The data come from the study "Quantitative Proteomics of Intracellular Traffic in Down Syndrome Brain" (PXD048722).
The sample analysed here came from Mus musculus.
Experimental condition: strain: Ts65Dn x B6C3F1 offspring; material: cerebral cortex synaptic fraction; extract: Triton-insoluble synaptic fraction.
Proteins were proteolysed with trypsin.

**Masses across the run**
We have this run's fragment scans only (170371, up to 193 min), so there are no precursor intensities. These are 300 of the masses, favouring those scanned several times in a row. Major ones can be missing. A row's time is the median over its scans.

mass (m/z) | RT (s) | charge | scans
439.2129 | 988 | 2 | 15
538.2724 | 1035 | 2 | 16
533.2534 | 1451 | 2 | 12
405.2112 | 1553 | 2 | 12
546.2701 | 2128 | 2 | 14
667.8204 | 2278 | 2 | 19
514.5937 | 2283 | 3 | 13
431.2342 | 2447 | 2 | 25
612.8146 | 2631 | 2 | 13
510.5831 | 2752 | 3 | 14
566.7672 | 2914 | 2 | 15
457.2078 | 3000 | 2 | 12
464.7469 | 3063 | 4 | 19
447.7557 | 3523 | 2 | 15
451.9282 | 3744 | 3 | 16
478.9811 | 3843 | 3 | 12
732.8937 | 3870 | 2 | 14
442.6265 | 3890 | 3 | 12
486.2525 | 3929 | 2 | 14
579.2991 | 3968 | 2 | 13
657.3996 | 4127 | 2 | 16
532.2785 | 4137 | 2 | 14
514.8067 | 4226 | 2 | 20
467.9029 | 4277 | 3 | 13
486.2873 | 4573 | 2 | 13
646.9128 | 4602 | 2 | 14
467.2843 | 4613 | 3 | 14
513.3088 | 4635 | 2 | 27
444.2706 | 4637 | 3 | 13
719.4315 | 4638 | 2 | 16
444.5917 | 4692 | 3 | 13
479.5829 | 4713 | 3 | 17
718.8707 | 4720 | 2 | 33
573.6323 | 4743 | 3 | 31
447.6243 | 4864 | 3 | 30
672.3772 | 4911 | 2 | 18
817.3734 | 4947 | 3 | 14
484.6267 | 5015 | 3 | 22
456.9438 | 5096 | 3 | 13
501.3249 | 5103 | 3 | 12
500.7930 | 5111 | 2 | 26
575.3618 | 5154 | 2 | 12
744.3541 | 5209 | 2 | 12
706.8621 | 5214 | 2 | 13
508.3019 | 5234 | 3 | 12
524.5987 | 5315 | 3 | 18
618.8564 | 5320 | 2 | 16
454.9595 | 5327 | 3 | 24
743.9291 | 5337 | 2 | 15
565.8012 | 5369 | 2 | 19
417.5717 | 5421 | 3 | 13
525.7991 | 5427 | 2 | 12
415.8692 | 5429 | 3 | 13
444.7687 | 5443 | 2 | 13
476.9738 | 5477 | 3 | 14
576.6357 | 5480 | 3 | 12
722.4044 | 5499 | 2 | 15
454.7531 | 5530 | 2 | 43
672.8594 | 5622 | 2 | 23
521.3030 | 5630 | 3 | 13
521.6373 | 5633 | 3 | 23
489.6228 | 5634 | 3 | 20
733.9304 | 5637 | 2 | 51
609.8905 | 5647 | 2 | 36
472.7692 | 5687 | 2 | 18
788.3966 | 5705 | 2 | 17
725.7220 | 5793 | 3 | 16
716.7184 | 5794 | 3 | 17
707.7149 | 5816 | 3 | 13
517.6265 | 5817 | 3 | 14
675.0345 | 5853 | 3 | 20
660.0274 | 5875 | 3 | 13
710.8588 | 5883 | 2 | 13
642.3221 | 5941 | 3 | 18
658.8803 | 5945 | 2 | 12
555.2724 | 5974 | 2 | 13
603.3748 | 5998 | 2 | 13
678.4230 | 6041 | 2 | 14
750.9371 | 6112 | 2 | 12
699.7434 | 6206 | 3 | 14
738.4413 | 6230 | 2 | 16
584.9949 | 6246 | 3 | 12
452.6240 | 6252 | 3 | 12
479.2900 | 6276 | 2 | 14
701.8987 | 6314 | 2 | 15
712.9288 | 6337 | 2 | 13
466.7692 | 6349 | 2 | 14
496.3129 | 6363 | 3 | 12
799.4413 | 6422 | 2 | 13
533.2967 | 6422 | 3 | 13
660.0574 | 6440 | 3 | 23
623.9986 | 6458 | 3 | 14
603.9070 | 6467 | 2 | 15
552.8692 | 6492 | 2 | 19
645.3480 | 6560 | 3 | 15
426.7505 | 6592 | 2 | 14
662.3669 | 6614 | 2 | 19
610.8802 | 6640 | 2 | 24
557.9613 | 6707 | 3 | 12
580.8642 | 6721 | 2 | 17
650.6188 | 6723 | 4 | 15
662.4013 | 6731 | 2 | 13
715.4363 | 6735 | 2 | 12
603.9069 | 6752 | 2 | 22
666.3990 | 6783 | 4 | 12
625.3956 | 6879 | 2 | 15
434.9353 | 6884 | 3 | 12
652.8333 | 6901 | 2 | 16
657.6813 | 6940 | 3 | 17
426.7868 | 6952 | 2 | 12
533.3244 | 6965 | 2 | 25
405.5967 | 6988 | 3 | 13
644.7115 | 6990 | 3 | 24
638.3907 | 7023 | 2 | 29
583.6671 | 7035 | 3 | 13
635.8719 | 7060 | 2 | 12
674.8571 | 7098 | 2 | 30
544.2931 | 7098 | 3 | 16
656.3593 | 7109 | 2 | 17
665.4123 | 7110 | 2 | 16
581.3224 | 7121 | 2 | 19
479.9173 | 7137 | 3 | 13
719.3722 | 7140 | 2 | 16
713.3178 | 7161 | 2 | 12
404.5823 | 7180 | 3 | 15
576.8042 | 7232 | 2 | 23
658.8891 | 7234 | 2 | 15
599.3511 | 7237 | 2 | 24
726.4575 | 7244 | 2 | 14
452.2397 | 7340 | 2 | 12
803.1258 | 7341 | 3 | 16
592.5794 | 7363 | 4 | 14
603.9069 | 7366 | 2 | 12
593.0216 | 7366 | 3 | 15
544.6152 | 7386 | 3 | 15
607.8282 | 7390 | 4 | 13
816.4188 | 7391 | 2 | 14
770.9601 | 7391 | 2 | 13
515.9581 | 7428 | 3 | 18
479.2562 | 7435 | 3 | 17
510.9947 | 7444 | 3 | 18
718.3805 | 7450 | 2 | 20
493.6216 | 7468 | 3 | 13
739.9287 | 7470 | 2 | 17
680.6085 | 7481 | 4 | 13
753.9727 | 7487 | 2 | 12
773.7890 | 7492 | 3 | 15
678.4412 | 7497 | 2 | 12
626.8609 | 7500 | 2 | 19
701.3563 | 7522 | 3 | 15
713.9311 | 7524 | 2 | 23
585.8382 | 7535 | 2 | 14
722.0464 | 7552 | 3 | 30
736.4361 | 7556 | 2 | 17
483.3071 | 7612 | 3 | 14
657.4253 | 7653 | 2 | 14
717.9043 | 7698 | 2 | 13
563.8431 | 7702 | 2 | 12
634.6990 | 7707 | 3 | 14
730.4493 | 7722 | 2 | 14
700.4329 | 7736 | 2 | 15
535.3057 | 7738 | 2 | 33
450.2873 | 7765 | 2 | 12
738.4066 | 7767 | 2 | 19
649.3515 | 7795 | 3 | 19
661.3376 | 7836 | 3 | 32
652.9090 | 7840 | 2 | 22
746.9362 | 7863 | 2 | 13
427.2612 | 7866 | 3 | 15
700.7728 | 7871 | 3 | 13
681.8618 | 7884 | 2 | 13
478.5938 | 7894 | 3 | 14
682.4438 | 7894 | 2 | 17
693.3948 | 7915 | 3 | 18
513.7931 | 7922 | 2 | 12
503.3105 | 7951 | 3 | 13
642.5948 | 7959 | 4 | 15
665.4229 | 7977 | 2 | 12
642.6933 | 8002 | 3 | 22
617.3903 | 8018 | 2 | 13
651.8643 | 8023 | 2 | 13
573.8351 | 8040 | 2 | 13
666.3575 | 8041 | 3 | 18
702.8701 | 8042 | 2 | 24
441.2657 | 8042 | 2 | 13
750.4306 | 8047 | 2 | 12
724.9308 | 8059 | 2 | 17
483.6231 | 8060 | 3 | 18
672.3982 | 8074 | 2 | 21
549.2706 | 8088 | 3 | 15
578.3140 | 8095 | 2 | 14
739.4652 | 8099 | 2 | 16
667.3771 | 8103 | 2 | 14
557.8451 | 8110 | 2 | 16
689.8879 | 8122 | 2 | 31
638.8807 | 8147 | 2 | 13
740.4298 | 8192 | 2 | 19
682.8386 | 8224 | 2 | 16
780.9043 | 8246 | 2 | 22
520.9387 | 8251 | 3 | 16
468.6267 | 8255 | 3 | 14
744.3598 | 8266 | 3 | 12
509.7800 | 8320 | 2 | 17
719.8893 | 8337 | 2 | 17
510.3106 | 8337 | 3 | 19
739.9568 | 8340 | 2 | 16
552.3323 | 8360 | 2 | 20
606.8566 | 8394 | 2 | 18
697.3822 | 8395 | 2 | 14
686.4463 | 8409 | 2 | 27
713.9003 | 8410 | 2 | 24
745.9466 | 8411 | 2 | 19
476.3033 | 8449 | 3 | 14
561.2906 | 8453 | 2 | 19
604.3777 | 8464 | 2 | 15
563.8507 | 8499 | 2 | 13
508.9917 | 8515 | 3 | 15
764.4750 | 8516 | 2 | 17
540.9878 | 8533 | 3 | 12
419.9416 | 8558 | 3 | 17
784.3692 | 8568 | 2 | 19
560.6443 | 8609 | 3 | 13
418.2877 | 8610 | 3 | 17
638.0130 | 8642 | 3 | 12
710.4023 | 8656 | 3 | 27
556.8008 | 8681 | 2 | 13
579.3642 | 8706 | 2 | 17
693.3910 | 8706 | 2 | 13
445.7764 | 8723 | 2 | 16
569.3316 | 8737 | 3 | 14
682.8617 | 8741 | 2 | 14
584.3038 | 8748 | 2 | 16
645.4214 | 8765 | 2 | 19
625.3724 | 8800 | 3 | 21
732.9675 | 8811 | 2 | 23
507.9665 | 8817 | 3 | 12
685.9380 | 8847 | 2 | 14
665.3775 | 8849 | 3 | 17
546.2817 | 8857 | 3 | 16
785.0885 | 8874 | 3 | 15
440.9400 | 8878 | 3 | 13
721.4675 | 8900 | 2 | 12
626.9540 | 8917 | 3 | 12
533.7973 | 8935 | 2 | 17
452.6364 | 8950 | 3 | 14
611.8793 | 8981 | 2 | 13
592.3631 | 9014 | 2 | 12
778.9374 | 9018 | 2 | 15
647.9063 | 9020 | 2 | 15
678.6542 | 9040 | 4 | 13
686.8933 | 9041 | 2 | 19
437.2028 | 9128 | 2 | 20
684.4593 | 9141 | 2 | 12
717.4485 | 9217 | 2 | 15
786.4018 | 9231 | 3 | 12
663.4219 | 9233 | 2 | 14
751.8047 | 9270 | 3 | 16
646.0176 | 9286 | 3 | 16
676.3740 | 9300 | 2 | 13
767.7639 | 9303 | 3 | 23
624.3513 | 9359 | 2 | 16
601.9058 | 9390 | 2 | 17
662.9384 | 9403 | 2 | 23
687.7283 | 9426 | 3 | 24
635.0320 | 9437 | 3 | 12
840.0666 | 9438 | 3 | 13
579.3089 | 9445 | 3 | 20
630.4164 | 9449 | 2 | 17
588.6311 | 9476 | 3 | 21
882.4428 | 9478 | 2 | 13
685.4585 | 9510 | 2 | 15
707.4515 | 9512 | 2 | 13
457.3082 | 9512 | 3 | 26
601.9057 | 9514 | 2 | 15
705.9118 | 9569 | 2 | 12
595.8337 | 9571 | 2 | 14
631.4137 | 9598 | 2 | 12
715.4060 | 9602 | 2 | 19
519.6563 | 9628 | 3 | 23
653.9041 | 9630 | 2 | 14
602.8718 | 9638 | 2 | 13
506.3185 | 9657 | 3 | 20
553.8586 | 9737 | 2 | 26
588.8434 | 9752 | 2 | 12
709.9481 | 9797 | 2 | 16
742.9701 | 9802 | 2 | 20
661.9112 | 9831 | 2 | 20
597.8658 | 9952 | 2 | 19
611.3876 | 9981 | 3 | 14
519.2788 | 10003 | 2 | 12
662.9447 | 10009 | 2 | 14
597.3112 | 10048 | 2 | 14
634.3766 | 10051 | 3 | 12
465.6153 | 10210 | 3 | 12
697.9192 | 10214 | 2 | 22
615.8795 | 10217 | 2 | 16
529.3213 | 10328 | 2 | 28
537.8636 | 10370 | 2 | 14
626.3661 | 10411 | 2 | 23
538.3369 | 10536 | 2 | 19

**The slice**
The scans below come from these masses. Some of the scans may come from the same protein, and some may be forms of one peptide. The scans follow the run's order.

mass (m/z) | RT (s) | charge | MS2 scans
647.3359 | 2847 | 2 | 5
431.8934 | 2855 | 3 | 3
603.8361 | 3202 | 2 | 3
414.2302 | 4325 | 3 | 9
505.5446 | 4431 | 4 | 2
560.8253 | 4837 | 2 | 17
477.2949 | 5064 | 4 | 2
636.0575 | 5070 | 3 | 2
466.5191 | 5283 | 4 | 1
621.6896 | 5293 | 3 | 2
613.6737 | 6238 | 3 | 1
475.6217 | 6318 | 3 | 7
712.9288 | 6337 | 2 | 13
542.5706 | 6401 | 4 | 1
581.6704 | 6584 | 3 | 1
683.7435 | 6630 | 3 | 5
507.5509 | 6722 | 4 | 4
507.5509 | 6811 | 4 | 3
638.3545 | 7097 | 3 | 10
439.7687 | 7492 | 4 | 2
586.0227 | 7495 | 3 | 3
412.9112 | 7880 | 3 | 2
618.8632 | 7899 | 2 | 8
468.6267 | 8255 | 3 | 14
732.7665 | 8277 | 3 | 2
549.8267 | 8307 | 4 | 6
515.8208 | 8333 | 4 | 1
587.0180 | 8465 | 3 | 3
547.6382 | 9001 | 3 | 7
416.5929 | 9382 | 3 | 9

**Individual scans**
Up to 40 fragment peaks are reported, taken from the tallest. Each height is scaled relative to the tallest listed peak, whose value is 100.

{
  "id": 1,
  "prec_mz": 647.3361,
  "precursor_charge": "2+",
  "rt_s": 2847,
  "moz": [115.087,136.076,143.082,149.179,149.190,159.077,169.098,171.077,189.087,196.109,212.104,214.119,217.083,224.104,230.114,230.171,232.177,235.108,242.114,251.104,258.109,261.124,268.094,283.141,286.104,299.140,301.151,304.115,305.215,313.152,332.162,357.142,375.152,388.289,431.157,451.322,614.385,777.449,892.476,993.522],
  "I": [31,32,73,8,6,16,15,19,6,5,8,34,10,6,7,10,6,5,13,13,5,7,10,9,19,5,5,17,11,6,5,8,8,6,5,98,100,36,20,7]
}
Potential peptides: {"AAASTDYYK[+304.2071]": "very strong"}
Source protein: Pyruvate dehydrogenase E1 component subunit alpha, somatic form, mitochondrial (Pdha1, P35486)
Fragment ions: y2 = 614.39, y1 = 451.32, b2 = 143.08, y3 = 777.45, b3 = 214.12, Y immonium = 136.08, a2 = 115.09, y4 = 892.48, int. STD-H2O = 286.10, int. ST-H2O = 171.08, int. STD = 304.12, int. AS = 159.08, cleaved tag = 305.22, int. TD = 217.08, b4-H2O = 283.14, int. AAS-H2O = 212.10, int. ASTD = 375.15, int. AAS = 230.11, y5 = 993.52, int. ST = 189.09, b3-H2O = 196.11, b4 = 301.15

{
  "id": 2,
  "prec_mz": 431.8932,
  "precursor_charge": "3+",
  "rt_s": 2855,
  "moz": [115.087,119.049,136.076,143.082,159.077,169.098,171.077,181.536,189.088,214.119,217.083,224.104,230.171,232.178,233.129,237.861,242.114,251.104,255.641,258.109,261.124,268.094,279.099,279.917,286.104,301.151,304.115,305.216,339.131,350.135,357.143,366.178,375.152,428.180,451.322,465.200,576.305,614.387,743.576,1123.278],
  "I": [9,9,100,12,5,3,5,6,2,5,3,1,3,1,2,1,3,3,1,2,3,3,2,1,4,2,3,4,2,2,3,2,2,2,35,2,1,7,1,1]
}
The same neutral mass as scan 1, at another charge and at about the same time. Recurring here: scan 1's b2, b3, b4, y1 and y2.
Potential peptides: {"AAASTDYYK[+304.2071]": "very strong"}
Source protein: Pyruvate dehydrogenase E1 component subunit alpha, somatic form, mitochondrial (Pdha1, P35486)
Fragment ions: Y immonium = 136.08, y1 = 451.32, b2 = 143.08, a2 = 115.09, y2 = 614.39, b3 = 214.12, int. ST-H2O = 171.08, int. AS = 159.08, cleaved tag = 305.22, int. STD-H2O = 286.10, int. STD = 304.12, int. TD = 217.08, int. DY-CO = 251.10, b4 = 301.15, int. ST = 189.09, int. DY = 279.10, int. ASTD = 375.15, y7^2 = 576.31

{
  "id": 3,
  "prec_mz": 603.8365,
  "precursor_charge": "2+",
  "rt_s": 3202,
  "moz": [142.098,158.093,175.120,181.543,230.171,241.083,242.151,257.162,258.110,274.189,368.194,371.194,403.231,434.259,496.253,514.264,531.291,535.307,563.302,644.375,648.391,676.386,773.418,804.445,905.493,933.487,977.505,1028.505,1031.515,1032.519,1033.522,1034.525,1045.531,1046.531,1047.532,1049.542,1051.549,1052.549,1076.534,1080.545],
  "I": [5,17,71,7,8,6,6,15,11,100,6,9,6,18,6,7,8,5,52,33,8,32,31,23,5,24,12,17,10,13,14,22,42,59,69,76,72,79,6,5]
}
Potential peptides: {"[+304.2071]-EEIQEVR": "strong", "[+304.2071]-EELQEVR": "very weak"}
Source protein: Pyruvate dehydrogenase E1 component subunit alpha, somatic form, mitochondrial (Pdha1, P35486) (or a close relative)
Fragment ions (first sequence): y2 = 274.19, y1 = 175.12, b2 = 563.30, y5 = 644.38, b3 = 676.39, y6 = 773.42, b5 = 933.49, b4 = 804.45, b1 = 434.26, y1-NH3 = 158.09, y2-NH3 = 257.16, int. QE = 258.11, int. EIQ = 371.19, y4 = 531.29, a3 = 648.39, y4-NH3 = 514.26, int. IQ = 242.15, y3 = 403.23, a2 = 535.31, a5 = 905.49

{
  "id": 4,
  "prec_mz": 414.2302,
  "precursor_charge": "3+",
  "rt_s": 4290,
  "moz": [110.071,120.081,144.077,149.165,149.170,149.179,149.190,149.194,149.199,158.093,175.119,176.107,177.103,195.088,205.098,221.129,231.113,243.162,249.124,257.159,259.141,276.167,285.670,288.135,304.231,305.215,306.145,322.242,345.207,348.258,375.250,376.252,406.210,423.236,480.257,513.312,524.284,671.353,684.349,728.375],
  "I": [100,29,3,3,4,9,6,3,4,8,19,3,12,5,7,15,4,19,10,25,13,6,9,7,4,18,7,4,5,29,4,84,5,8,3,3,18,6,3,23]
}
Potential peptides: {"[+304.2071]-AHGFTFTR": "very strong"}
Source protein: Pyruvate dehydrogenase E1 component subunit alpha, somatic form, mitochondrial (Pdha1, P35486)
Fragment ions: H immonium = 110.07, b1 = 376.25, a1 = 348.26, F immonium = 120.08, b2^2 = 257.16, y6 = 728.38, y1 = 175.12, y4 = 524.28, cleaved tag = 305.22, int. FT-CO = 221.13, y2-NH3 = 259.14, int. GF-CO = 177.10, int. FT = 249.12, b3^2 = 285.67, y1-NH3 = 158.09, y3 = 423.24, int. GFT-H2O = 288.14, int. GFT = 306.15, int. GF = 205.10, y5 = 671.35, y2 = 276.17, int. HG = 195.09, y3-NH3 = 406.21, int. FT-H2O = 231.11, b2 = 513.31

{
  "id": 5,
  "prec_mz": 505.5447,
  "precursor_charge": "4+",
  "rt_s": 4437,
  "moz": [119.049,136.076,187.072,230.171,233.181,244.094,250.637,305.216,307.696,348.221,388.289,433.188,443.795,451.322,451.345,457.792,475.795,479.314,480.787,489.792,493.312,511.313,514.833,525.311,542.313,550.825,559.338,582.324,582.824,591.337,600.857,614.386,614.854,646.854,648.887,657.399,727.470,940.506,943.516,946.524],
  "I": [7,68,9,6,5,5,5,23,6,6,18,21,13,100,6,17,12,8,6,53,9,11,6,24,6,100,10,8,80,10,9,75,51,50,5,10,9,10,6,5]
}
Potential peptides: {"RM[+15.9949]ELK[+304.2071]ADQLYK[+304.2071]": "very strong"}
Source protein: Pyruvate dehydrogenase E1 component subunit alpha, somatic form, mitochondrial (Pdha1, P35486) (or a close relative)
Fragment ions: y1 = 451.32, b7^2 = 582.82, y2 = 614.39, Y immonium = 136.08, b5^2 = 489.79, b8^2 = 646.85, b6^2 = 525.31, cleaved tag = 305.22, b3 = 433.19, int. AD = 187.07, y3 = 727.47, b5-H2O^2 = 480.79, y2^2 = 307.70, int. DQ = 244.09

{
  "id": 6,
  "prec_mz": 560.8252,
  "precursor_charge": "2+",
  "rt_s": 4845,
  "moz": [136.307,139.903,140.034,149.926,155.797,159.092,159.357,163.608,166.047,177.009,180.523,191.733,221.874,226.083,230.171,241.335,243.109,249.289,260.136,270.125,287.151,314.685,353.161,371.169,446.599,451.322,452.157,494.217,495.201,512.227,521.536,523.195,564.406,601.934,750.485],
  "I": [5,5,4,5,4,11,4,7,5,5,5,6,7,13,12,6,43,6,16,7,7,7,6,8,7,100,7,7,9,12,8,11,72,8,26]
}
Potential peptides: {"GANQWIK[+304.2071]": "strong"}
Source protein: Pyruvate dehydrogenase E1 component subunit alpha, somatic form, mitochondrial (Pdha1, P35486)
Fragment ions: y1 = 451.32, y2 = 564.41, b3 = 243.11, y3 = 750.49, b3-NH3 = 226.08, W immonium = 159.09, b4 = 371.17, b4-H2O = 353.16

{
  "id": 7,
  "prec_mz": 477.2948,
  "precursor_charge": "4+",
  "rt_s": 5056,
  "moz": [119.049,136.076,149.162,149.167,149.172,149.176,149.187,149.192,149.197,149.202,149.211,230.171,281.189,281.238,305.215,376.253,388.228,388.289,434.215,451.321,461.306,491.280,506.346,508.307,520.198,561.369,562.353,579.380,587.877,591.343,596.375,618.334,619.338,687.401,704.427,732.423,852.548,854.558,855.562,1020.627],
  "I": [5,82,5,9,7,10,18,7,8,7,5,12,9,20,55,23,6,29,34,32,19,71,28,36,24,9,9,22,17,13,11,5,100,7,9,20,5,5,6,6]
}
Potential peptides: {"[+304.2071]-ADQLYK[+304.2071]QK[+304.2071]": "very strong"}
Source protein: Pyruvate dehydrogenase E1 component subunit alpha, somatic form, mitochondrial (Pdha1, P35486) (or a close relative)
Fragment ions: b3 = 619.34, Y immonium = 136.08, b2 = 491.28, cleaved tag = 305.22, y1 = 451.32, y3^2 = 506.35, b1 = 376.25, y2 = 579.38, b4 = 732.42, y4^2 = 587.88, a3 = 591.34, int. YK[+304.2071] = 596.38, y2-NH3 = 562.35, y2-H2O = 561.37, a4 = 704.43

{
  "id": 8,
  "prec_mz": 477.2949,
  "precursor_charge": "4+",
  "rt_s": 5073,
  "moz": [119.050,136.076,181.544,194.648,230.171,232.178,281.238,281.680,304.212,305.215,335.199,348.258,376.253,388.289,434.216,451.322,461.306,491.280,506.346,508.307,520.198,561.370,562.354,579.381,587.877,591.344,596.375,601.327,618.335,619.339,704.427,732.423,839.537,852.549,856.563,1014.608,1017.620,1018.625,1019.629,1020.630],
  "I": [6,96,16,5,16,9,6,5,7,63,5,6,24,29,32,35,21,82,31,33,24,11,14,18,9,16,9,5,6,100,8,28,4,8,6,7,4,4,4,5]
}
The same precursor as scan 7 and at about the same time. Shared peaks include that scan's b1, b2, b3, b4, y1, y2, y3^2 and y4^2.
Potential peptides: {"[+304.2071]-ADQLYK[+304.2071]QK[+304.2071]": "very strong"}
Source protein: Pyruvate dehydrogenase E1 component subunit alpha, somatic form, mitochondrial (Pdha1, P35486) (or a close relative)
Fragment ions: b3 = 619.34, Y immonium = 136.08, b2 = 491.28, cleaved tag = 305.22, y1 = 451.32, y3^2 = 506.35, b4 = 732.42, b1 = 376.25, y2 = 579.38, a3 = 591.34, y2-NH3 = 562.35, y2-H2O = 561.37, int. YK[+304.2071] = 596.38, y4^2 = 587.88, a4 = 704.43, a1 = 348.26, y2-NH3^2 = 281.68, b3-H2O = 601.33

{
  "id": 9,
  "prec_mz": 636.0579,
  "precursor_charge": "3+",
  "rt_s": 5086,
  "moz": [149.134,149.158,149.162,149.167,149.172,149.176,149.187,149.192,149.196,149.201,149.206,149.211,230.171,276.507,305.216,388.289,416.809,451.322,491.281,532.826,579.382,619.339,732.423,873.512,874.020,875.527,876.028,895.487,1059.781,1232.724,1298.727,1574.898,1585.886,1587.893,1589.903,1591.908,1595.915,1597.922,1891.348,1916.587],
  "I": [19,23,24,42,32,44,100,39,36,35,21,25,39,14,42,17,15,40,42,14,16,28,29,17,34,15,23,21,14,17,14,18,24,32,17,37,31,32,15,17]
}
The same neutral mass as scan 8, in a different charge state and at about the same time. Shared peaks include scan 8's b2, b3, b4, y1 and y2.
Potential peptides: {"[+304.2071]-ADQLYK[+304.2071]QK[+304.2071]": "very strong"}
Source protein: Pyruvate dehydrogenase E1 component subunit alpha, somatic form, mitochondrial (Pdha1, P35486) (or a close relative)
Fragment ions: cleaved tag = 305.22, b2 = 491.28, y1 = 451.32, b4 = 732.42, b3 = 619.34, b5 = 895.49, y2 = 579.38

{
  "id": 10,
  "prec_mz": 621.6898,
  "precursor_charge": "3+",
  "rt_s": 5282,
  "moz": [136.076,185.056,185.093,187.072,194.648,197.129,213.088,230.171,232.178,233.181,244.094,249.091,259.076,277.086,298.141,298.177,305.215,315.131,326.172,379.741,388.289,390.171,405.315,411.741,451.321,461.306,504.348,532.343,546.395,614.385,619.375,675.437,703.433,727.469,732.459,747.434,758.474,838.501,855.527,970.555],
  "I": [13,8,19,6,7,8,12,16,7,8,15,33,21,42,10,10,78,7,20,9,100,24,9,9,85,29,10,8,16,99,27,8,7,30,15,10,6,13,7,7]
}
Relative to scan 5, the neutral mass is about 156.10 Da lighter. The peaks in common include scan 5's y1, y2 and y3. Moved by the same mass, divided by the ion's charge: that scan's b3 to 277.09 (b2 here), b5^2 to 411.74 (b4^2 here).
Potential peptides: {"M[+15.9949]ELK[+304.2071]ADQLYK[+304.2071]": "very strong"}
Source protein: Pyruvate dehydrogenase E1 component subunit alpha, somatic form, mitochondrial (Pdha1, P35486) (or a close relative)
Fragment ions: y2 = 614.39, y1 = 451.32, cleaved tag = 305.22, b2 = 277.09, a2 = 249.09, y3 = 727.47, int. K[+304.2071]AD = 619.38, b3 = 390.17, b2-H2O = 259.08, b3-CH4SO = 326.17, int. LK[+304.2071] = 546.40, int. DQ = 244.09, int. LK[+304.2071]AD = 732.46, y4-NH3 = 838.50, Y immonium = 136.08, b2-CH4SO = 213.09, int. K[+304.2071]A = 504.35, int. K[+304.2071]ADQ = 747.43, b4^2 = 411.74, int. ELK[+304.2071] = 675.44, y4 = 855.53, int. ADQ = 315.13, y5 = 970.56, b4-CH4SO = 758.47, int. AD = 187.07

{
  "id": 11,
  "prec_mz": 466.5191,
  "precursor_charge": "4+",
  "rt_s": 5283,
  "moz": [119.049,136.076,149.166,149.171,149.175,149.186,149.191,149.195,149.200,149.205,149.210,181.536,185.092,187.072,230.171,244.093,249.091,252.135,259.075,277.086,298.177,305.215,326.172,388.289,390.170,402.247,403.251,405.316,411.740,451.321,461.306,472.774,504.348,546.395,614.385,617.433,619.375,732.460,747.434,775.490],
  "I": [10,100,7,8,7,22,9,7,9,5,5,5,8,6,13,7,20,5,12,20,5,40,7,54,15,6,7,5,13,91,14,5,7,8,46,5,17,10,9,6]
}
The same neutral mass as scan 10, at another charge and at about the same time. Recurring here: that scan's b2, b3, b4^2, y1 and y2.
Potential peptides: {"M[+15.9949]ELK[+304.2071]ADQLYK[+304.2071]": "very strong"}
Source protein: Pyruvate dehydrogenase E1 component subunit alpha, somatic form, mitochondrial (Pdha1, P35486) (or a close relative)
Fragment ions: Y immonium = 136.08, y1 = 451.32, y2 = 614.39, cleaved tag = 305.22, a2 = 249.09, b2 = 277.09, int. K[+304.2071]AD = 619.38, b3 = 390.17, b4^2 = 411.74, b2-H2O = 259.08, int. LK[+304.2071]AD = 732.46, int. K[+304.2071]ADQ = 747.43, int. LK[+304.2071] = 546.40, int. K[+304.2071]A = 504.35, b3-CH4SO = 326.17, int. DQ = 244.09, int. AD = 187.07, int. LK[+304.2071]A = 617.43

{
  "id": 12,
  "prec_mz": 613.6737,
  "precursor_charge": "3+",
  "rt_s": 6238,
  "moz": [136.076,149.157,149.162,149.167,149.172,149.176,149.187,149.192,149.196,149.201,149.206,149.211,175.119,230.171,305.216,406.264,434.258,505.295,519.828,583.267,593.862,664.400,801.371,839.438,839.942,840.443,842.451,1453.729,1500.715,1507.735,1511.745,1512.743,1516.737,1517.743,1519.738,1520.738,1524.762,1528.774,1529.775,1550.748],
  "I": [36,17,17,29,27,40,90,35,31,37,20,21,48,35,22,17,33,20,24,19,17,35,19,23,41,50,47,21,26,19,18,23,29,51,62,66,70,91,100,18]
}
Potential peptides: {"[+304.2071]-EATK[+304.2071]FAAAYCR": "very strong"}
Source protein: Pyruvate dehydrogenase E1 component subunit alpha, somatic form, mitochondrial (Pdha1, P35486)
Fragment ions: y1 = 175.12, Y immonium = 136.08, b7^2 = 664.40, b1 = 434.26, b4^2 = 519.83, cleaved tag = 305.22, b2 = 505.30, y7 = 801.37, y5 = 583.27, a1 = 406.26

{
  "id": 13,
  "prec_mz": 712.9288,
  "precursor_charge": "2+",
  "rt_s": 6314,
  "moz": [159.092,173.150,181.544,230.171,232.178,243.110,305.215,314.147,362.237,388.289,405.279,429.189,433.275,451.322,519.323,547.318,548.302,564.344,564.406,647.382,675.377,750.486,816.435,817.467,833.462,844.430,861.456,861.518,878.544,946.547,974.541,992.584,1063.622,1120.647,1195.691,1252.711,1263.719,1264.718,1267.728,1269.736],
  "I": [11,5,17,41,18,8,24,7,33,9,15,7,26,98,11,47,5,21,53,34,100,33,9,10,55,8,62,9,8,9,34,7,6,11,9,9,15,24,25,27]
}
Against scan 6, the neutral mass is about 304.21 Da heavier. Shared peaks include scan 6's y1, y2 and y3. Shifted by that mass: that scan's b3 to 547.32, b4 to 675.38.
Potential peptides: {"[+304.2071]-GANQWIK[+304.2071]": "very strong"}
Source protein: Pyruvate dehydrogenase E1 component subunit alpha, somatic form, mitochondrial (Pdha1, P35486)
Fragment ions: b4 = 675.38, y1 = 451.32, b5 = 861.46, a5 = 833.46, y2 = 564.41, b3 = 547.32, a4 = 647.38, b6 = 974.54, b1 = 362.24, y3 = 750.49, b2 = 433.28, cleaved tag = 305.22, a2 = 405.28, W immonium = 159.09, a3 = 519.32, y4-NH3 = 861.52, a6 = 946.55, int. NQ = 243.11, b5-NH3 = 844.43, y4 = 878.54, int. NQW = 429.19, int. ANQ = 314.15, y5 = 992.58, y6 = 1063.62

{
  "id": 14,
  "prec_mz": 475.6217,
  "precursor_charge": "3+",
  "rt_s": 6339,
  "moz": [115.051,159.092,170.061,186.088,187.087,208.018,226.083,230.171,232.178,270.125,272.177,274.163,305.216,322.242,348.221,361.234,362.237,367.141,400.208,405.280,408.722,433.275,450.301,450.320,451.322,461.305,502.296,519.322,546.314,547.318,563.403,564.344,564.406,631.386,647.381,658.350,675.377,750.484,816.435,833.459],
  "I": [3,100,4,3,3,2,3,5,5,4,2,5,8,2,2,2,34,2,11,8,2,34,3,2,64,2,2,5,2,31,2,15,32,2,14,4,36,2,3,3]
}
The same neutral mass as scan 13, in a different charge state and at about the same time. Shared peaks include that scan's b1, b2, b3, b4, y1, y2 and y3.
Potential peptides: {"[+304.2071]-GANQWIK[+304.2071]": "very strong"}
Source protein: Pyruvate dehydrogenase E1 component subunit alpha, somatic form, mitochondrial (Pdha1, P35486)
Fragment ions: W immonium = 159.09, y1 = 451.32, b4 = 675.38, b1 = 362.24, b2 = 433.28, y2 = 564.41, b3 = 547.32, a4 = 647.38, cleaved tag = 305.22, a2 = 405.28, a3 = 519.32, b4-NH3 = 658.35, int. AN = 186.09, y3 = 750.48

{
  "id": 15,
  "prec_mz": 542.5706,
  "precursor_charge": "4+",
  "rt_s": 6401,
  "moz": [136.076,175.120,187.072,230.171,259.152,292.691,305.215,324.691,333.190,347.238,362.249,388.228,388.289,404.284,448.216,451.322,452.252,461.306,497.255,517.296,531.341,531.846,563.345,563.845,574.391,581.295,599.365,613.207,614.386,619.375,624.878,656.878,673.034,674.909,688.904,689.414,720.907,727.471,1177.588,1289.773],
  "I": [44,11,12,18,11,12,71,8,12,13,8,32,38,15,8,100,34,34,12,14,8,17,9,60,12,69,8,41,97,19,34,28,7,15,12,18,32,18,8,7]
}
Against scan 10, this peptide measures about 304.21 Da heavier. The peaks in common include that scan's y1, y2 and y3. Shifted by that mass, divided by the ion's charge: that scan's b2 to 581.30, b4^2 to 563.85.
Potential peptides: {"[+304.2071]-M[+15.9949]ELK[+304.2071]ADQLYK[+304.2071]": "very strong"}
Source protein: Pyruvate dehydrogenase E1 component subunit alpha, somatic form, mitochondrial (Pdha1, P35486) (or a close relative)
Fragment ions: y1 = 451.32, y2 = 614.39, cleaved tag = 305.22, b2 = 581.30, b4^2 = 563.85, Y immonium = 136.08, b1 = 452.25, b7^2 = 720.91, b6^2 = 656.88, int. K[+304.2071]AD = 619.38, y3 = 727.47, b2-CH4SO = 517.30, int. AD = 187.07, b5^2 = 599.37

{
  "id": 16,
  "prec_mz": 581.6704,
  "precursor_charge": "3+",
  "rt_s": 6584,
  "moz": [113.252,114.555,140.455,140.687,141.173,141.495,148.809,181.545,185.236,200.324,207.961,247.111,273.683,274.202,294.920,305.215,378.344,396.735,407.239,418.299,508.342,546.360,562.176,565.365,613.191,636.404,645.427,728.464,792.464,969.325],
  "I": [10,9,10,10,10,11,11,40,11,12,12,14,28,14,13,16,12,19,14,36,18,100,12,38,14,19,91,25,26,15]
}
Potential peptides: {"[+304.2071]-LQVM[+15.9949]VTDAGGK[+304.2071]": "very strong"}
Source protein: Tln2 protein (Tln2, Q68FD6)
Fragment ions: b2 = 546.36, b3 = 645.43, y3 = 565.37, b1 = 418.30, b4 = 792.46, b4-CH4SO = 728.46, y4 = 636.40, y2 = 508.34, cleaved tag = 305.22, int. VM[+15.9949] = 247.11

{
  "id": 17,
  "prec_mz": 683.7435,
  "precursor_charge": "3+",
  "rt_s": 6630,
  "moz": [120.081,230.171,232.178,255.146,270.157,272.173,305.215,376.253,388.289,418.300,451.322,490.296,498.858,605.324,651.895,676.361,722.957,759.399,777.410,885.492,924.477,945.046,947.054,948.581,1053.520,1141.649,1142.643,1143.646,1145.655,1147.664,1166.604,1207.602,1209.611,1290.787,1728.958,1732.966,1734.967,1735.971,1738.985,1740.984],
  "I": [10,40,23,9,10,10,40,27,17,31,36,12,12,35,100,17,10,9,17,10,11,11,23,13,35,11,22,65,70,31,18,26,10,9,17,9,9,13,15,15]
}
Potential peptides: {"[+304.2071]-ANDATFEIK[+304.2071]K[+304.2071]": "very strong"}
Source protein: Pyruvate dehydrogenase E1 component subunit alpha, somatic form, mitochondrial (Pdha1, P35486)
Fragment ions: cleaved tag = 305.22, y1 = 451.32, b7 = 1053.52, b3 = 605.32, b1 = 376.25, b8 = 1166.60, b4 = 676.36, b5 = 777.41, y3^2 = 498.86, b2 = 490.30, b6 = 924.48, y7^2 = 722.96, F immonium = 120.08, b5-H2O = 759.40

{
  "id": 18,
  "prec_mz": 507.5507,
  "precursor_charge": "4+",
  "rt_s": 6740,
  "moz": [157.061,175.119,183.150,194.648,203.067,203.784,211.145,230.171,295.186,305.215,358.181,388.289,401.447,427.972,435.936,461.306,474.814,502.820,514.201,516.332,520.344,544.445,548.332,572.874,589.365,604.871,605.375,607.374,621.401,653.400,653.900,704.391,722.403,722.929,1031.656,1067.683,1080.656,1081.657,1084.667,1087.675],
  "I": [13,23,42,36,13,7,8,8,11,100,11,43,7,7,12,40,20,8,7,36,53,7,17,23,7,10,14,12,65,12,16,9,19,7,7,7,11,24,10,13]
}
Potential peptides: {"SK[+304.2071]SDPIM[+15.9949]LLK[+304.2071]DR": "very strong"}
Source protein: Pyruvate dehydrogenase E1 component subunit alpha, somatic form, mitochondrial (Pdha1, P35486)
Fragment ions: cleaved tag = 305.22, y8-CH4SO^2 = 621.40, b2 = 520.34, y6-CH4SO^2 = 516.33, y7-CH4SO^2 = 572.87, y1 = 175.12, y5^2 = 474.81, b4 = 722.40, y6^2 = 548.33, y8^2 iso1 = 653.90, y7^2 iso1 = 605.38, b3 = 607.37, y8^3 = 435.94, y8^2 = 653.40, b3-H2O^2 = 295.19, int. PIM[+15.9949] = 358.18, y7^2 = 604.87, b4-H2O = 704.39, b3-H2O = 589.37, y6-CH4SO = 1031.66

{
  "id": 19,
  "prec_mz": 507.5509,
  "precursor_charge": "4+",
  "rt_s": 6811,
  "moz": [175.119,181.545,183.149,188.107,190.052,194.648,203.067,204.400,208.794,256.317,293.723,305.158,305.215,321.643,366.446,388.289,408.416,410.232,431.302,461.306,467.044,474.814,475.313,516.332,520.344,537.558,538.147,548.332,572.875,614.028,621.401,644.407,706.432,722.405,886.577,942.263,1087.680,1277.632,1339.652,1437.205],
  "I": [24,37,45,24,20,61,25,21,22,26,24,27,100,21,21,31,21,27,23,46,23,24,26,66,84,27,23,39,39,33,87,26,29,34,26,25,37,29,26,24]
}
Same precursor as scan 18. Recurring here: that scan's b2, b4, y1, y5^2 and y6^2.
Potential peptides: {"SK[+304.2071]SDPIM[+15.9949]LLK[+304.2071]DR": "very strong"}
Source protein: Pyruvate dehydrogenase E1 component subunit alpha, somatic form, mitochondrial (Pdha1, P35486)
Fragment ions: cleaved tag = 305.22, b2 = 520.34, y6-CH4SO^2 = 516.33, y6^2 = 548.33, b4 = 722.41, b5^2 = 410.23, y5^2 iso1 = 475.31, y1 = 175.12, y5^2 = 474.81

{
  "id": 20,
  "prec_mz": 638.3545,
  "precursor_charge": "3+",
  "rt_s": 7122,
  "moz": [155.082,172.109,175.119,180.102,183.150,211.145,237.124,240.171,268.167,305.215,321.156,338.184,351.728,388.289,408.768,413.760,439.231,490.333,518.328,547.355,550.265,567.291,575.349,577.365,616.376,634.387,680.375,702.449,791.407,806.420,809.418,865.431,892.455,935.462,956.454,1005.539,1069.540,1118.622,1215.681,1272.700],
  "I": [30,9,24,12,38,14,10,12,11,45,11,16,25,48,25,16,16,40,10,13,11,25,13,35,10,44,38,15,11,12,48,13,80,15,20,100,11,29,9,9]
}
Potential peptides: {"SGK[+304.2071]GPILM[+15.9949]ELQTYR": "very strong"}
Source protein: Pyruvate dehydrogenase E1 component subunit alpha, somatic form, mitochondrial (Pdha1, P35486)
Fragment ions: y8-CH4SO = 1005.54, y7-CH4SO = 892.46, y6 = 809.42, cleaved tag = 305.22, b4 = 634.39, y5 = 680.38, b3 = 577.37, y9-CH4SO = 1118.62, y4 = 567.29, y1 = 175.12, y7 = 956.45, y3 = 439.23, b6-H2O^2 = 413.76, y2 = 338.18, int. GK[+304.2071]G = 547.36, y6-H2O = 791.41, int. GPI = 268.17, y8 = 1069.54, y4-NH3 = 550.27, y2-NH3 = 321.16, b4-H2O = 616.38, b9-H2O = 1215.68, y11-CH4SO = 1272.70

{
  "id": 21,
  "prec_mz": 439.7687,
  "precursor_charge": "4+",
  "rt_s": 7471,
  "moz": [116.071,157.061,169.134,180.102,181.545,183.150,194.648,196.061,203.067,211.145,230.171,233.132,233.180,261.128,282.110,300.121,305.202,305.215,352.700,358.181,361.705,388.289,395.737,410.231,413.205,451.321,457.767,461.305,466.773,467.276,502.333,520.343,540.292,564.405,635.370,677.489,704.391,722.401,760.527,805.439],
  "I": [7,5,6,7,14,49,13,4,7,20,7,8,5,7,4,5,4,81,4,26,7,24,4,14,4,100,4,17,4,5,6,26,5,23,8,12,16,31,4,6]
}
Relative to scan 19, this peptide measures about 271.13 Da lighter. Shared peaks include that scan's b2, b4 and b5^2.
Potential peptides: {"SK[+304.2071]SDPIM[+15.9949]LLK[+304.2071]": "very strong"}
Source protein: Pyruvate dehydrogenase E1 component subunit alpha, somatic form, mitochondrial (Pdha1, P35486)
Fragment ions: y1 = 451.32, cleaved tag = 305.22, int. PI-CO = 183.15, b4 = 722.40, int. PIM[+15.9949] = 358.18, b2 = 520.34, y2 = 564.41, int. PI = 211.15, b4-H2O = 704.39, b5^2 = 410.23, y3 = 677.49, int. IM[+15.9949]-CO = 233.13, int. K[+304.2071]SD = 635.37, b4^2 = 361.71, int. SD = 203.07, int. IM[+15.9949] = 261.13, b2-H2O = 502.33, int. SDP = 300.12, b7^2 = 540.29, int. SDPI = 413.21, b6^2 = 466.77, int. SDP-H2O = 282.11, b4-H2O^2 = 352.70, y4-CH4SO = 760.53, b6-H2O^2 = 457.77

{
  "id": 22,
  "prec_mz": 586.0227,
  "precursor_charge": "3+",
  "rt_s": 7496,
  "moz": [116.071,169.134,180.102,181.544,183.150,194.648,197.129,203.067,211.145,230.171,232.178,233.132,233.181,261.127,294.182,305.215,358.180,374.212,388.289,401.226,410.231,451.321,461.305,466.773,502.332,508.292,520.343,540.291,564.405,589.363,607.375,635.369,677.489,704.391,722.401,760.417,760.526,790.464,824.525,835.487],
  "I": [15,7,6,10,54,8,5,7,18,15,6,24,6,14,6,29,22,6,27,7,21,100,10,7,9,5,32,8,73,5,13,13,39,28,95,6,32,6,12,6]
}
Same neutral mass as scan 21, in a different charge state and at about the same time. The peaks in common include scan 21's b2, b4, b5^2, b6^2, b7^2, y1, y2 and y3.
Potential peptides: {"SK[+304.2071]SDPIM[+15.9949]LLK[+304.2071]": "very strong"}
Source protein: Pyruvate dehydrogenase E1 component subunit alpha, somatic form, mitochondrial (Pdha1, P35486)
Fragment ions: y1 = 451.32, b4 = 722.40, y2 = 564.41, int. PI-CO = 183.15, y3 = 677.49, b2 = 520.34, y4-CH4SO = 760.53, cleaved tag = 305.22, b4-H2O = 704.39, int. IM[+15.9949]-CO = 233.13, int. PIM[+15.9949] = 358.18, b5^2 = 410.23, int. PI = 211.15, int. IM[+15.9949] = 261.13, b3 = 607.38, int. K[+304.2071]SD = 635.37, y4 = 824.53, b2-H2O = 502.33, b7^2 = 540.29, b6^2 = 466.77, int. SD = 203.07, b5-H2O^2 = 401.23, int. IM[+15.9949]L = 374.21, b3-H2O = 589.36

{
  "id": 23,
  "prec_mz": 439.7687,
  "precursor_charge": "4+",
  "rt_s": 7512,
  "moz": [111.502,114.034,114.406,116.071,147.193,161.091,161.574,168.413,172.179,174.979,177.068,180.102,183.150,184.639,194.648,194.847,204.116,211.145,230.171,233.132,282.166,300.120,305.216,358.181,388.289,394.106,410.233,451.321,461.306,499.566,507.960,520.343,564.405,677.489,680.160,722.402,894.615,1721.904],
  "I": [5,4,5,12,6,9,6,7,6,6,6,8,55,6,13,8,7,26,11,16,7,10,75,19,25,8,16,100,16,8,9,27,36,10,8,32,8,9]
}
The same precursor as scan 21. Shared peaks include that scan's b2, b4, b5^2, y1, y2 and y3.
Potential peptides: {"SK[+304.2071]SDPIM[+15.9949]LLK[+304.2071]": "very strong"}
Source protein: Pyruvate dehydrogenase E1 component subunit alpha, somatic form, mitochondrial (Pdha1, P35486)
Fragment ions: y1 = 451.32, cleaved tag = 305.22, y2 = 564.41, b4 = 722.40, b2 = 520.34, int. PIM[+15.9949] = 358.18, b5^2 = 410.23, y3 = 677.49, int. SDP = 300.12

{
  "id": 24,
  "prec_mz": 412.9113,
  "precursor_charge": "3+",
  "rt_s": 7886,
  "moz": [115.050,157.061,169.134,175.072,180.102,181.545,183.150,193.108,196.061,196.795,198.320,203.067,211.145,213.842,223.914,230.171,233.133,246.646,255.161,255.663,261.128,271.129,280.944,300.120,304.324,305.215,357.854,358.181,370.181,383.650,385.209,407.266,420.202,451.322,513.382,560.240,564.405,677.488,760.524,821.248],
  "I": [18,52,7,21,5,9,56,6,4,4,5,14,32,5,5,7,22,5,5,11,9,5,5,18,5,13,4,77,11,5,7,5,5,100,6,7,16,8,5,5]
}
Against scan 21, the neutral mass is about 519.33 Da lighter. The peaks in common include scan 21's y1, y2 and y3. Moved by the same mass: scan 21's b4 to 203.07 (b2 here).
Potential peptides: {"SDPIM[+15.9949]LLK[+304.2071]": "very strong"}
Source protein: Pyruvate dehydrogenase E1 component subunit alpha, somatic form, mitochondrial (Pdha1, P35486)
Fragment ions: y1 = 451.32, int. PIM[+15.9949] = 358.18, a2 = 175.07, b3 = 300.12, y2 = 564.41, b2 = 203.07, cleaved tag = 305.22, y3 = 677.49, b5 = 560.24, y4-CH4SO = 760.52

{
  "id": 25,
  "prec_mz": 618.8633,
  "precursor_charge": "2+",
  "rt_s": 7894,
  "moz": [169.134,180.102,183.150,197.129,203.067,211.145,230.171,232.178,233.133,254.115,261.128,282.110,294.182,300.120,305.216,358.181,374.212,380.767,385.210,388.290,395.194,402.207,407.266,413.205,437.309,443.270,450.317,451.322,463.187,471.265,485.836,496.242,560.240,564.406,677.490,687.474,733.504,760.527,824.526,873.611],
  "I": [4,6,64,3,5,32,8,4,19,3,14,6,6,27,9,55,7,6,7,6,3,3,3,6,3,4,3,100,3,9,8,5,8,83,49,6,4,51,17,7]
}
The same neutral mass as scan 24, in a different charge state and at about the same time. Shared peaks include scan 24's b2, b3, b5, y1, y2 and y3.
Potential peptides: {"SDPIM[+15.9949]LLK[+304.2071]": "very strong"}
Source protein: Pyruvate dehydrogenase E1 component subunit alpha, somatic form, mitochondrial (Pdha1, P35486)
Fragment ions: y1 = 451.32, y2 = 564.41, int. PI-CO = 183.15, int. PIM[+15.9949] = 358.18, y4-CH4SO = 760.53, y3 = 677.49, int. PI = 211.15, b3 = 300.12, int. IM[+15.9949]-CO = 233.13, y4 = 824.53, int. IM[+15.9949] = 261.13, cleaved tag = 305.22, int. PIM[+15.9949]L = 471.27, b5 = 560.24, int. IM[+15.9949]L = 374.21, a4 = 385.21, y5-CH4SO = 873.61, b4 = 413.21, b3-H2O = 282.11, b5-CH4SO = 496.24, b2 = 203.07, b4-H2O = 395.19

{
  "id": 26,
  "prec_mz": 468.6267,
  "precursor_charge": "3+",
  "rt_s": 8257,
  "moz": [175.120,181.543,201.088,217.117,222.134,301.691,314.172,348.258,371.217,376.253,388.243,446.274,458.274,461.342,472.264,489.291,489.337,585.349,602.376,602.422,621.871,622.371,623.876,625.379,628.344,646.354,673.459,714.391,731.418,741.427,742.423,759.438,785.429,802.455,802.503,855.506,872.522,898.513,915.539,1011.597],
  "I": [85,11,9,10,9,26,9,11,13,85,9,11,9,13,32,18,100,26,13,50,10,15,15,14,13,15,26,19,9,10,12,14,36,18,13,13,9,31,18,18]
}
Potential peptides: {"[+304.2071]-AILAELTGRR": "very strong"}
Source protein: Pyruvate dehydrogenase E1 component subunit alpha, somatic form, mitochondrial (Pdha1, P35486)
Fragment ions: b2 = 489.34, b1 = 376.25, y1 = 175.12, b3 = 602.42, y7-NH3 = 785.43, y4-NH3 = 472.26, y8-NH3 = 898.51, b4 = 673.46, y5-NH3 = 585.35, y5^2 = 301.69, y6-NH3 = 714.39, y9-NH3 = 1011.60, y7 = 802.46, y8 = 915.54, y4 = 489.29, a2 = 461.34, y3-NH3 = 371.22, b5 = 802.50, y5 = 602.38, a1 = 348.26, y3 = 388.24, y6 = 731.42, int. LAE = 314.17, int. AE = 201.09, y8^2 = 458.27

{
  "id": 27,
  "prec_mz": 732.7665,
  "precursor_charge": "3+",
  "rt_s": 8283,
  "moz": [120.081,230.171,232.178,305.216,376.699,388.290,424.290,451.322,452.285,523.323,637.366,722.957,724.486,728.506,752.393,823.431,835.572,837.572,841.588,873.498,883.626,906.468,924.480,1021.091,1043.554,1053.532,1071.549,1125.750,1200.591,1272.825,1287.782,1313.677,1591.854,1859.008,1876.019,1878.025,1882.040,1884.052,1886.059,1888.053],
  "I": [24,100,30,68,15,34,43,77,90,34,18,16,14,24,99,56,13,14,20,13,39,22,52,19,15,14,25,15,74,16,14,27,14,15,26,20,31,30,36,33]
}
Relative to scan 17, this peptide measures about 147.07 Da heavier. Recurring here: that scan's y1 and y7^2. Moved by the same mass: that scan's b1 to 523.32 (b2 here), b2 to 637.37 (b3 here), b3 to 752.39 (b4 here), b4 to 823.43 (b5 here), b5 to 924.48 (b6 here).
Potential peptides: {"[+304.2071]-FANDATFEIK[+304.2071]K[+304.2071]": "very strong"}
Source protein: Pyruvate dehydrogenase E1 component subunit alpha, somatic form, mitochondrial (Pdha1, P35486)
Fragment ions: b4 = 752.39, b1 = 452.29, y1 = 451.32, b8 = 1200.59, cleaved tag = 305.22, b5 = 823.43, b6 = 924.48, a1 = 424.29, y2 = 883.63, b2 = 523.32, b9 = 1313.68, b7 = 1071.55, F immonium = 120.08, b6-H2O = 906.47, b3 = 637.37, y7^2 = 722.96, y5 = 1272.83, a7 = 1043.55, y4 = 1125.75, b7-H2O = 1053.53, b10^2 = 873.50

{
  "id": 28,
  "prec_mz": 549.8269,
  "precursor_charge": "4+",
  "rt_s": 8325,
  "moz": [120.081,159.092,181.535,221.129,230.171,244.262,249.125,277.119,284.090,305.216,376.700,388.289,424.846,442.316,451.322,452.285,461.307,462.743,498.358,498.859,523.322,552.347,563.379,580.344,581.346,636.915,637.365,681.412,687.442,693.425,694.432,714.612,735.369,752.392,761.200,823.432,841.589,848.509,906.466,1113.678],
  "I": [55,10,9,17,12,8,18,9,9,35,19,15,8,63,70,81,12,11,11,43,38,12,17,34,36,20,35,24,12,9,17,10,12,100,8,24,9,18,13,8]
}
The same neutral mass as scan 27, at another charge. Recurring here: that scan's b1, b2, b3, b4, b5 and y1.
Potential peptides: {"[+304.2071]-FANDATFEIK[+304.2071]K[+304.2071]": "very strong"}
Source protein: Pyruvate dehydrogenase E1 component subunit alpha, somatic form, mitochondrial (Pdha1, P35486)
Fragment ions: b4 = 752.39, b1 = 452.29, y1 = 451.32, y2^2 = 442.32, F immonium = 120.08, y3^2 = 498.86, b2 = 523.32, cleaved tag = 305.22, b3 = 637.37, b5 = 823.43, y5^2 = 636.92, int. TF = 249.13, int. TF-CO = 221.13, y4^2 = 563.38, b6-H2O = 906.47, b4-NH3 = 735.37, y6^2 = 687.44, int. FE = 277.12

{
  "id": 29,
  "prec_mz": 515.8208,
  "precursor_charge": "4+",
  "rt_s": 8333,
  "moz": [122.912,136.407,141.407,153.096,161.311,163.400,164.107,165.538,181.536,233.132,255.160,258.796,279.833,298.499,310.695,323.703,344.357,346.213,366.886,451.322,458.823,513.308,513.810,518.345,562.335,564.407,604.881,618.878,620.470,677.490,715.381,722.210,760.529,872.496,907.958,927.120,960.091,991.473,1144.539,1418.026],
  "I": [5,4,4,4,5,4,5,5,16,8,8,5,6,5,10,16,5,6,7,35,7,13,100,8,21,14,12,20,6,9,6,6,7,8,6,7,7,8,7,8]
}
Against scan 22, this peptide measures about 304.21 Da heavier. The peaks in common include scan 22's y1, y2 and y3. Moved by the same mass, divided by the ion's charge: that scan's b5^2 to 562.34, b6^2 to 618.88.
Potential peptides: {"[+304.2071]-SK[+304.2071]SDPIM[+15.9949]LLK[+304.2071]": "very strong"}
Source protein: Pyruvate dehydrogenase E1 component subunit alpha, somatic form, mitochondrial (Pdha1, P35486)
Fragment ions: b4^2 = 513.81, y1 = 451.32, b5^2 = 562.34, b6^2 = 618.88, y2 = 564.41, y3 = 677.49, y4-CH4SO = 760.53

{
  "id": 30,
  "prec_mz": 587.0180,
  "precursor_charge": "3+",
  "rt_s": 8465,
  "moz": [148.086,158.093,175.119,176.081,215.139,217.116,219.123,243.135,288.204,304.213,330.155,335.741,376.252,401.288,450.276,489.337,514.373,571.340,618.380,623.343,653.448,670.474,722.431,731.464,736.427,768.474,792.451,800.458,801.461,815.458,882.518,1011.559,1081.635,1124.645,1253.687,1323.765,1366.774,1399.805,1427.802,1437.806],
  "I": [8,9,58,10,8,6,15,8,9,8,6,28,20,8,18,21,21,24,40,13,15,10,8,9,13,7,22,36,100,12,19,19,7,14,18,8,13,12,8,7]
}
Potential peptides: {"[+304.2071]-ALELENDRLLLR": "very strong"}
Source protein: Lamin-B2 (Lmnb2, P21619)
Fragment ions: y1 = 175.12, b3 = 618.38, y5^2 = 335.74, y9^2 = 571.34, y4 = 514.37, b2 = 489.34, b1 = 376.25, y7-NH3 = 882.52, y8-NH3 = 1011.56, y7^2 = 450.28, y10-NH3 = 1253.69, y5-NH3 = 653.45, y9-NH3 = 1124.65, b10^2 = 736.43, b8^2 = 623.34, y11-NH3 = 1366.77, y5 = 670.47, y1-NH3 = 158.09, y2 = 288.20, b4 = 731.46, y3 = 401.29, int. LE = 243.14, int. LE-CO = 215.14, y6-NH3 = 768.47

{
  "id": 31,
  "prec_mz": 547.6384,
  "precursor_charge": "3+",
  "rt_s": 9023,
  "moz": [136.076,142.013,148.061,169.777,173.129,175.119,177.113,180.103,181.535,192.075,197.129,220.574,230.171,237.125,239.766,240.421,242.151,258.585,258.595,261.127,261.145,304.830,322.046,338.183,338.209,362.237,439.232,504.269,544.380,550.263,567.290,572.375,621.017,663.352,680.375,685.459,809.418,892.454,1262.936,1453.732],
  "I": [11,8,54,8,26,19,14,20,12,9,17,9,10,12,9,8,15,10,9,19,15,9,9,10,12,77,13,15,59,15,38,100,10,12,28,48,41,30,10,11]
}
Relative to scan 20, this peptide measures about 272.15 Da lighter. The peaks in common include that scan's y1, y2, y3, y4, y5 and y6. Moved by the same mass: that scan's b4 to 362.24 (b1 here).
Potential peptides: {"[+304.2071]-GPILM[+15.9949]ELQTYR": "very strong"}
Source protein: Pyruvate dehydrogenase E1 component subunit alpha, somatic form, mitochondrial (Pdha1, P35486)
Fragment ions: b3 = 572.38, b1 = 362.24, a3 = 544.38, b4 = 685.46, y6 = 809.42, y4 = 567.29, y7-CH4SO = 892.45, y5 = 680.38, int. LM[+15.9949] = 261.13, y1 = 175.12, y4-NH3 = 550.26, int. LQ = 242.15, y3 = 439.23, y5-NH3 = 663.35, Y immonium = 136.08, y2 = 338.18

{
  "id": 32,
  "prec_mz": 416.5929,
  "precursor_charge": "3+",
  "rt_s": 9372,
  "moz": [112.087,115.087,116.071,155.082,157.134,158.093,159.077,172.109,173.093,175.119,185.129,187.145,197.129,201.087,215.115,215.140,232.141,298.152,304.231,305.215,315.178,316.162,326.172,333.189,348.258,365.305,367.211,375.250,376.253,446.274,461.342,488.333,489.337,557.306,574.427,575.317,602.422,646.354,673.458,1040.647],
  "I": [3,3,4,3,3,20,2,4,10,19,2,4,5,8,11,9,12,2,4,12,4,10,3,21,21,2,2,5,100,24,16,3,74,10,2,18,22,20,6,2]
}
Compared with scan 26, the neutral mass is about 156.10 Da lighter. The peaks in common include that scan's b1, b2, b3, b4 and y1. Shifted by that mass: that scan's y3 to 232.14 (y2 here), y4 to 333.19 (y3 here), y5 to 446.27 (y4 here), y6 to 575.32 (y5 here), y7 to 646.35 (y6 here).
Potential peptides: {"[+304.2071]-AILAELTGR": "very strong"}
Source protein: Pyruvate dehydrogenase E1 component subunit alpha, somatic form, mitochondrial (Pdha1, P35486)
Fragment ions: b1 = 376.25, b2 = 489.34, y4 = 446.27, b3 = 602.42, a1 = 348.26, y3 = 333.19, y6 = 646.35, y1-NH3 = 158.09, y1 = 175.12, y5 = 575.32, a2 = 461.34, cleaved tag = 305.22, y2 = 232.14, y2-NH3 = 215.12, y5-H2O = 557.31, int. AE-CO = 173.09, y3-NH3 = 316.16, int. LT = 215.14, int. AE = 201.09, b4 = 673.46, int. LT-H2O = 197.13, y3-H2O = 315.18, int. LT-CO = 187.15, R-NH3 immonium = 112.09, int. LA-CO = 157.13, int. TG = 159.08, a3 = 574.43, int. LA = 185.13

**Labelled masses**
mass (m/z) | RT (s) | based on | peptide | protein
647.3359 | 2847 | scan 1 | AAASTDYYK[+304.2071] | Pdha1
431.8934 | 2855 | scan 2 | AAASTDYYK[+304.2071] | Pdha1
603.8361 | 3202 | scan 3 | [+304.2071]-EEIQEVR | Pdha1 (or a close relative)
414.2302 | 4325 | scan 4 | [+304.2071]-AHGFTFTR | Pdha1
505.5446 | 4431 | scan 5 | RM[+15.9949]ELK[+304.2071]ADQLYK[+304.2071] | Pdha1 (or a close relative)
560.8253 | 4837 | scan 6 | GANQWIK[+304.2071] | Pdha1
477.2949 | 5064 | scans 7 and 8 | [+304.2071]-ADQLYK[+304.2071]QK[+304.2071] | Pdha1 (or a close relative)
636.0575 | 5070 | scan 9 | [+304.2071]-ADQLYK[+304.2071]QK[+304.2071] | Pdha1 (or a close relative)
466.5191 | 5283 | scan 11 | M[+15.9949]ELK[+304.2071]ADQLYK[+304.2071] | Pdha1 (or a close relative)
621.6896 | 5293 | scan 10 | M[+15.9949]ELK[+304.2071]ADQLYK[+304.2071] | Pdha1 (or a close relative)
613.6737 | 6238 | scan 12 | [+304.2071]-EATK[+304.2071]FAAAYCR | Pdha1
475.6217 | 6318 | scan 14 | [+304.2071]-GANQWIK[+304.2071] | Pdha1
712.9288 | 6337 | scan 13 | [+304.2071]-GANQWIK[+304.2071] | Pdha1
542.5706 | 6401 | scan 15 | [+304.2071]-M[+15.9949]ELK[+304.2071]ADQLYK[+304.2071] | Pdha1 (or a close relative)
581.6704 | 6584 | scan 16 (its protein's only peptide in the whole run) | [+304.2071]-LQVM[+15.9949]VTDAGGK[+304.2071] | Tln2 (rests on one peptide)
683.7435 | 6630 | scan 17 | [+304.2071]-ANDATFEIK[+304.2071]K[+304.2071] | Pdha1
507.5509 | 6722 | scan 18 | SK[+304.2071]SDPIM[+15.9949]LLK[+304.2071]DR | Pdha1
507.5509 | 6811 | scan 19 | SK[+304.2071]SDPIM[+15.9949]LLK[+304.2071]DR | Pdha1
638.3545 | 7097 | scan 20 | SGK[+304.2071]GPILM[+15.9949]ELQTYR | Pdha1
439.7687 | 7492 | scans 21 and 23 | SK[+304.2071]SDPIM[+15.9949]LLK[+304.2071] | Pdha1
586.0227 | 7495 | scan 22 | SK[+304.2071]SDPIM[+15.9949]LLK[+304.2071] | Pdha1
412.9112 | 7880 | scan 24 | SDPIM[+15.9949]LLK[+304.2071] | Pdha1
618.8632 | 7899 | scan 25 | SDPIM[+15.9949]LLK[+304.2071] | Pdha1
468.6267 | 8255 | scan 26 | [+304.2071]-AILAELTGRR | Pdha1
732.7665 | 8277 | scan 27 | [+304.2071]-FANDATFEIK[+304.2071]K[+304.2071] | Pdha1
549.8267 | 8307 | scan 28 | [+304.2071]-FANDATFEIK[+304.2071]K[+304.2071] | Pdha1
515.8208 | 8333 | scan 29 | [+304.2071]-SK[+304.2071]SDPIM[+15.9949]LLK[+304.2071] | Pdha1
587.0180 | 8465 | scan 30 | [+304.2071]-ALELENDRLLLR | Lmnb2
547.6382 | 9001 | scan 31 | [+304.2071]-GPILM[+15.9949]ELQTYR | Pdha1
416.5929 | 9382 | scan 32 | [+304.2071]-AILAELTGR | Pdha1

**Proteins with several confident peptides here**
- Scans 1, 2, 3, 4, 5, 6, 7, 8, 9, 10, 11, 12, 13, 14, 15, 17, 18, 19, 20, 21, 22, 23, 24, 25, 26, 27, 28, 29, 31 and 32: 17 peptides of Pyruvate dehydrogenase E1 component subunit alpha, somatic form, mitochondrial (Pdha1, P35486). These scans cover residues 30-40, 73-85, 120-127, 133-142, 236-244, 264-288, 305-323 and 379-385 of its 390 residues. 4 of the peptides could also come from a close relative.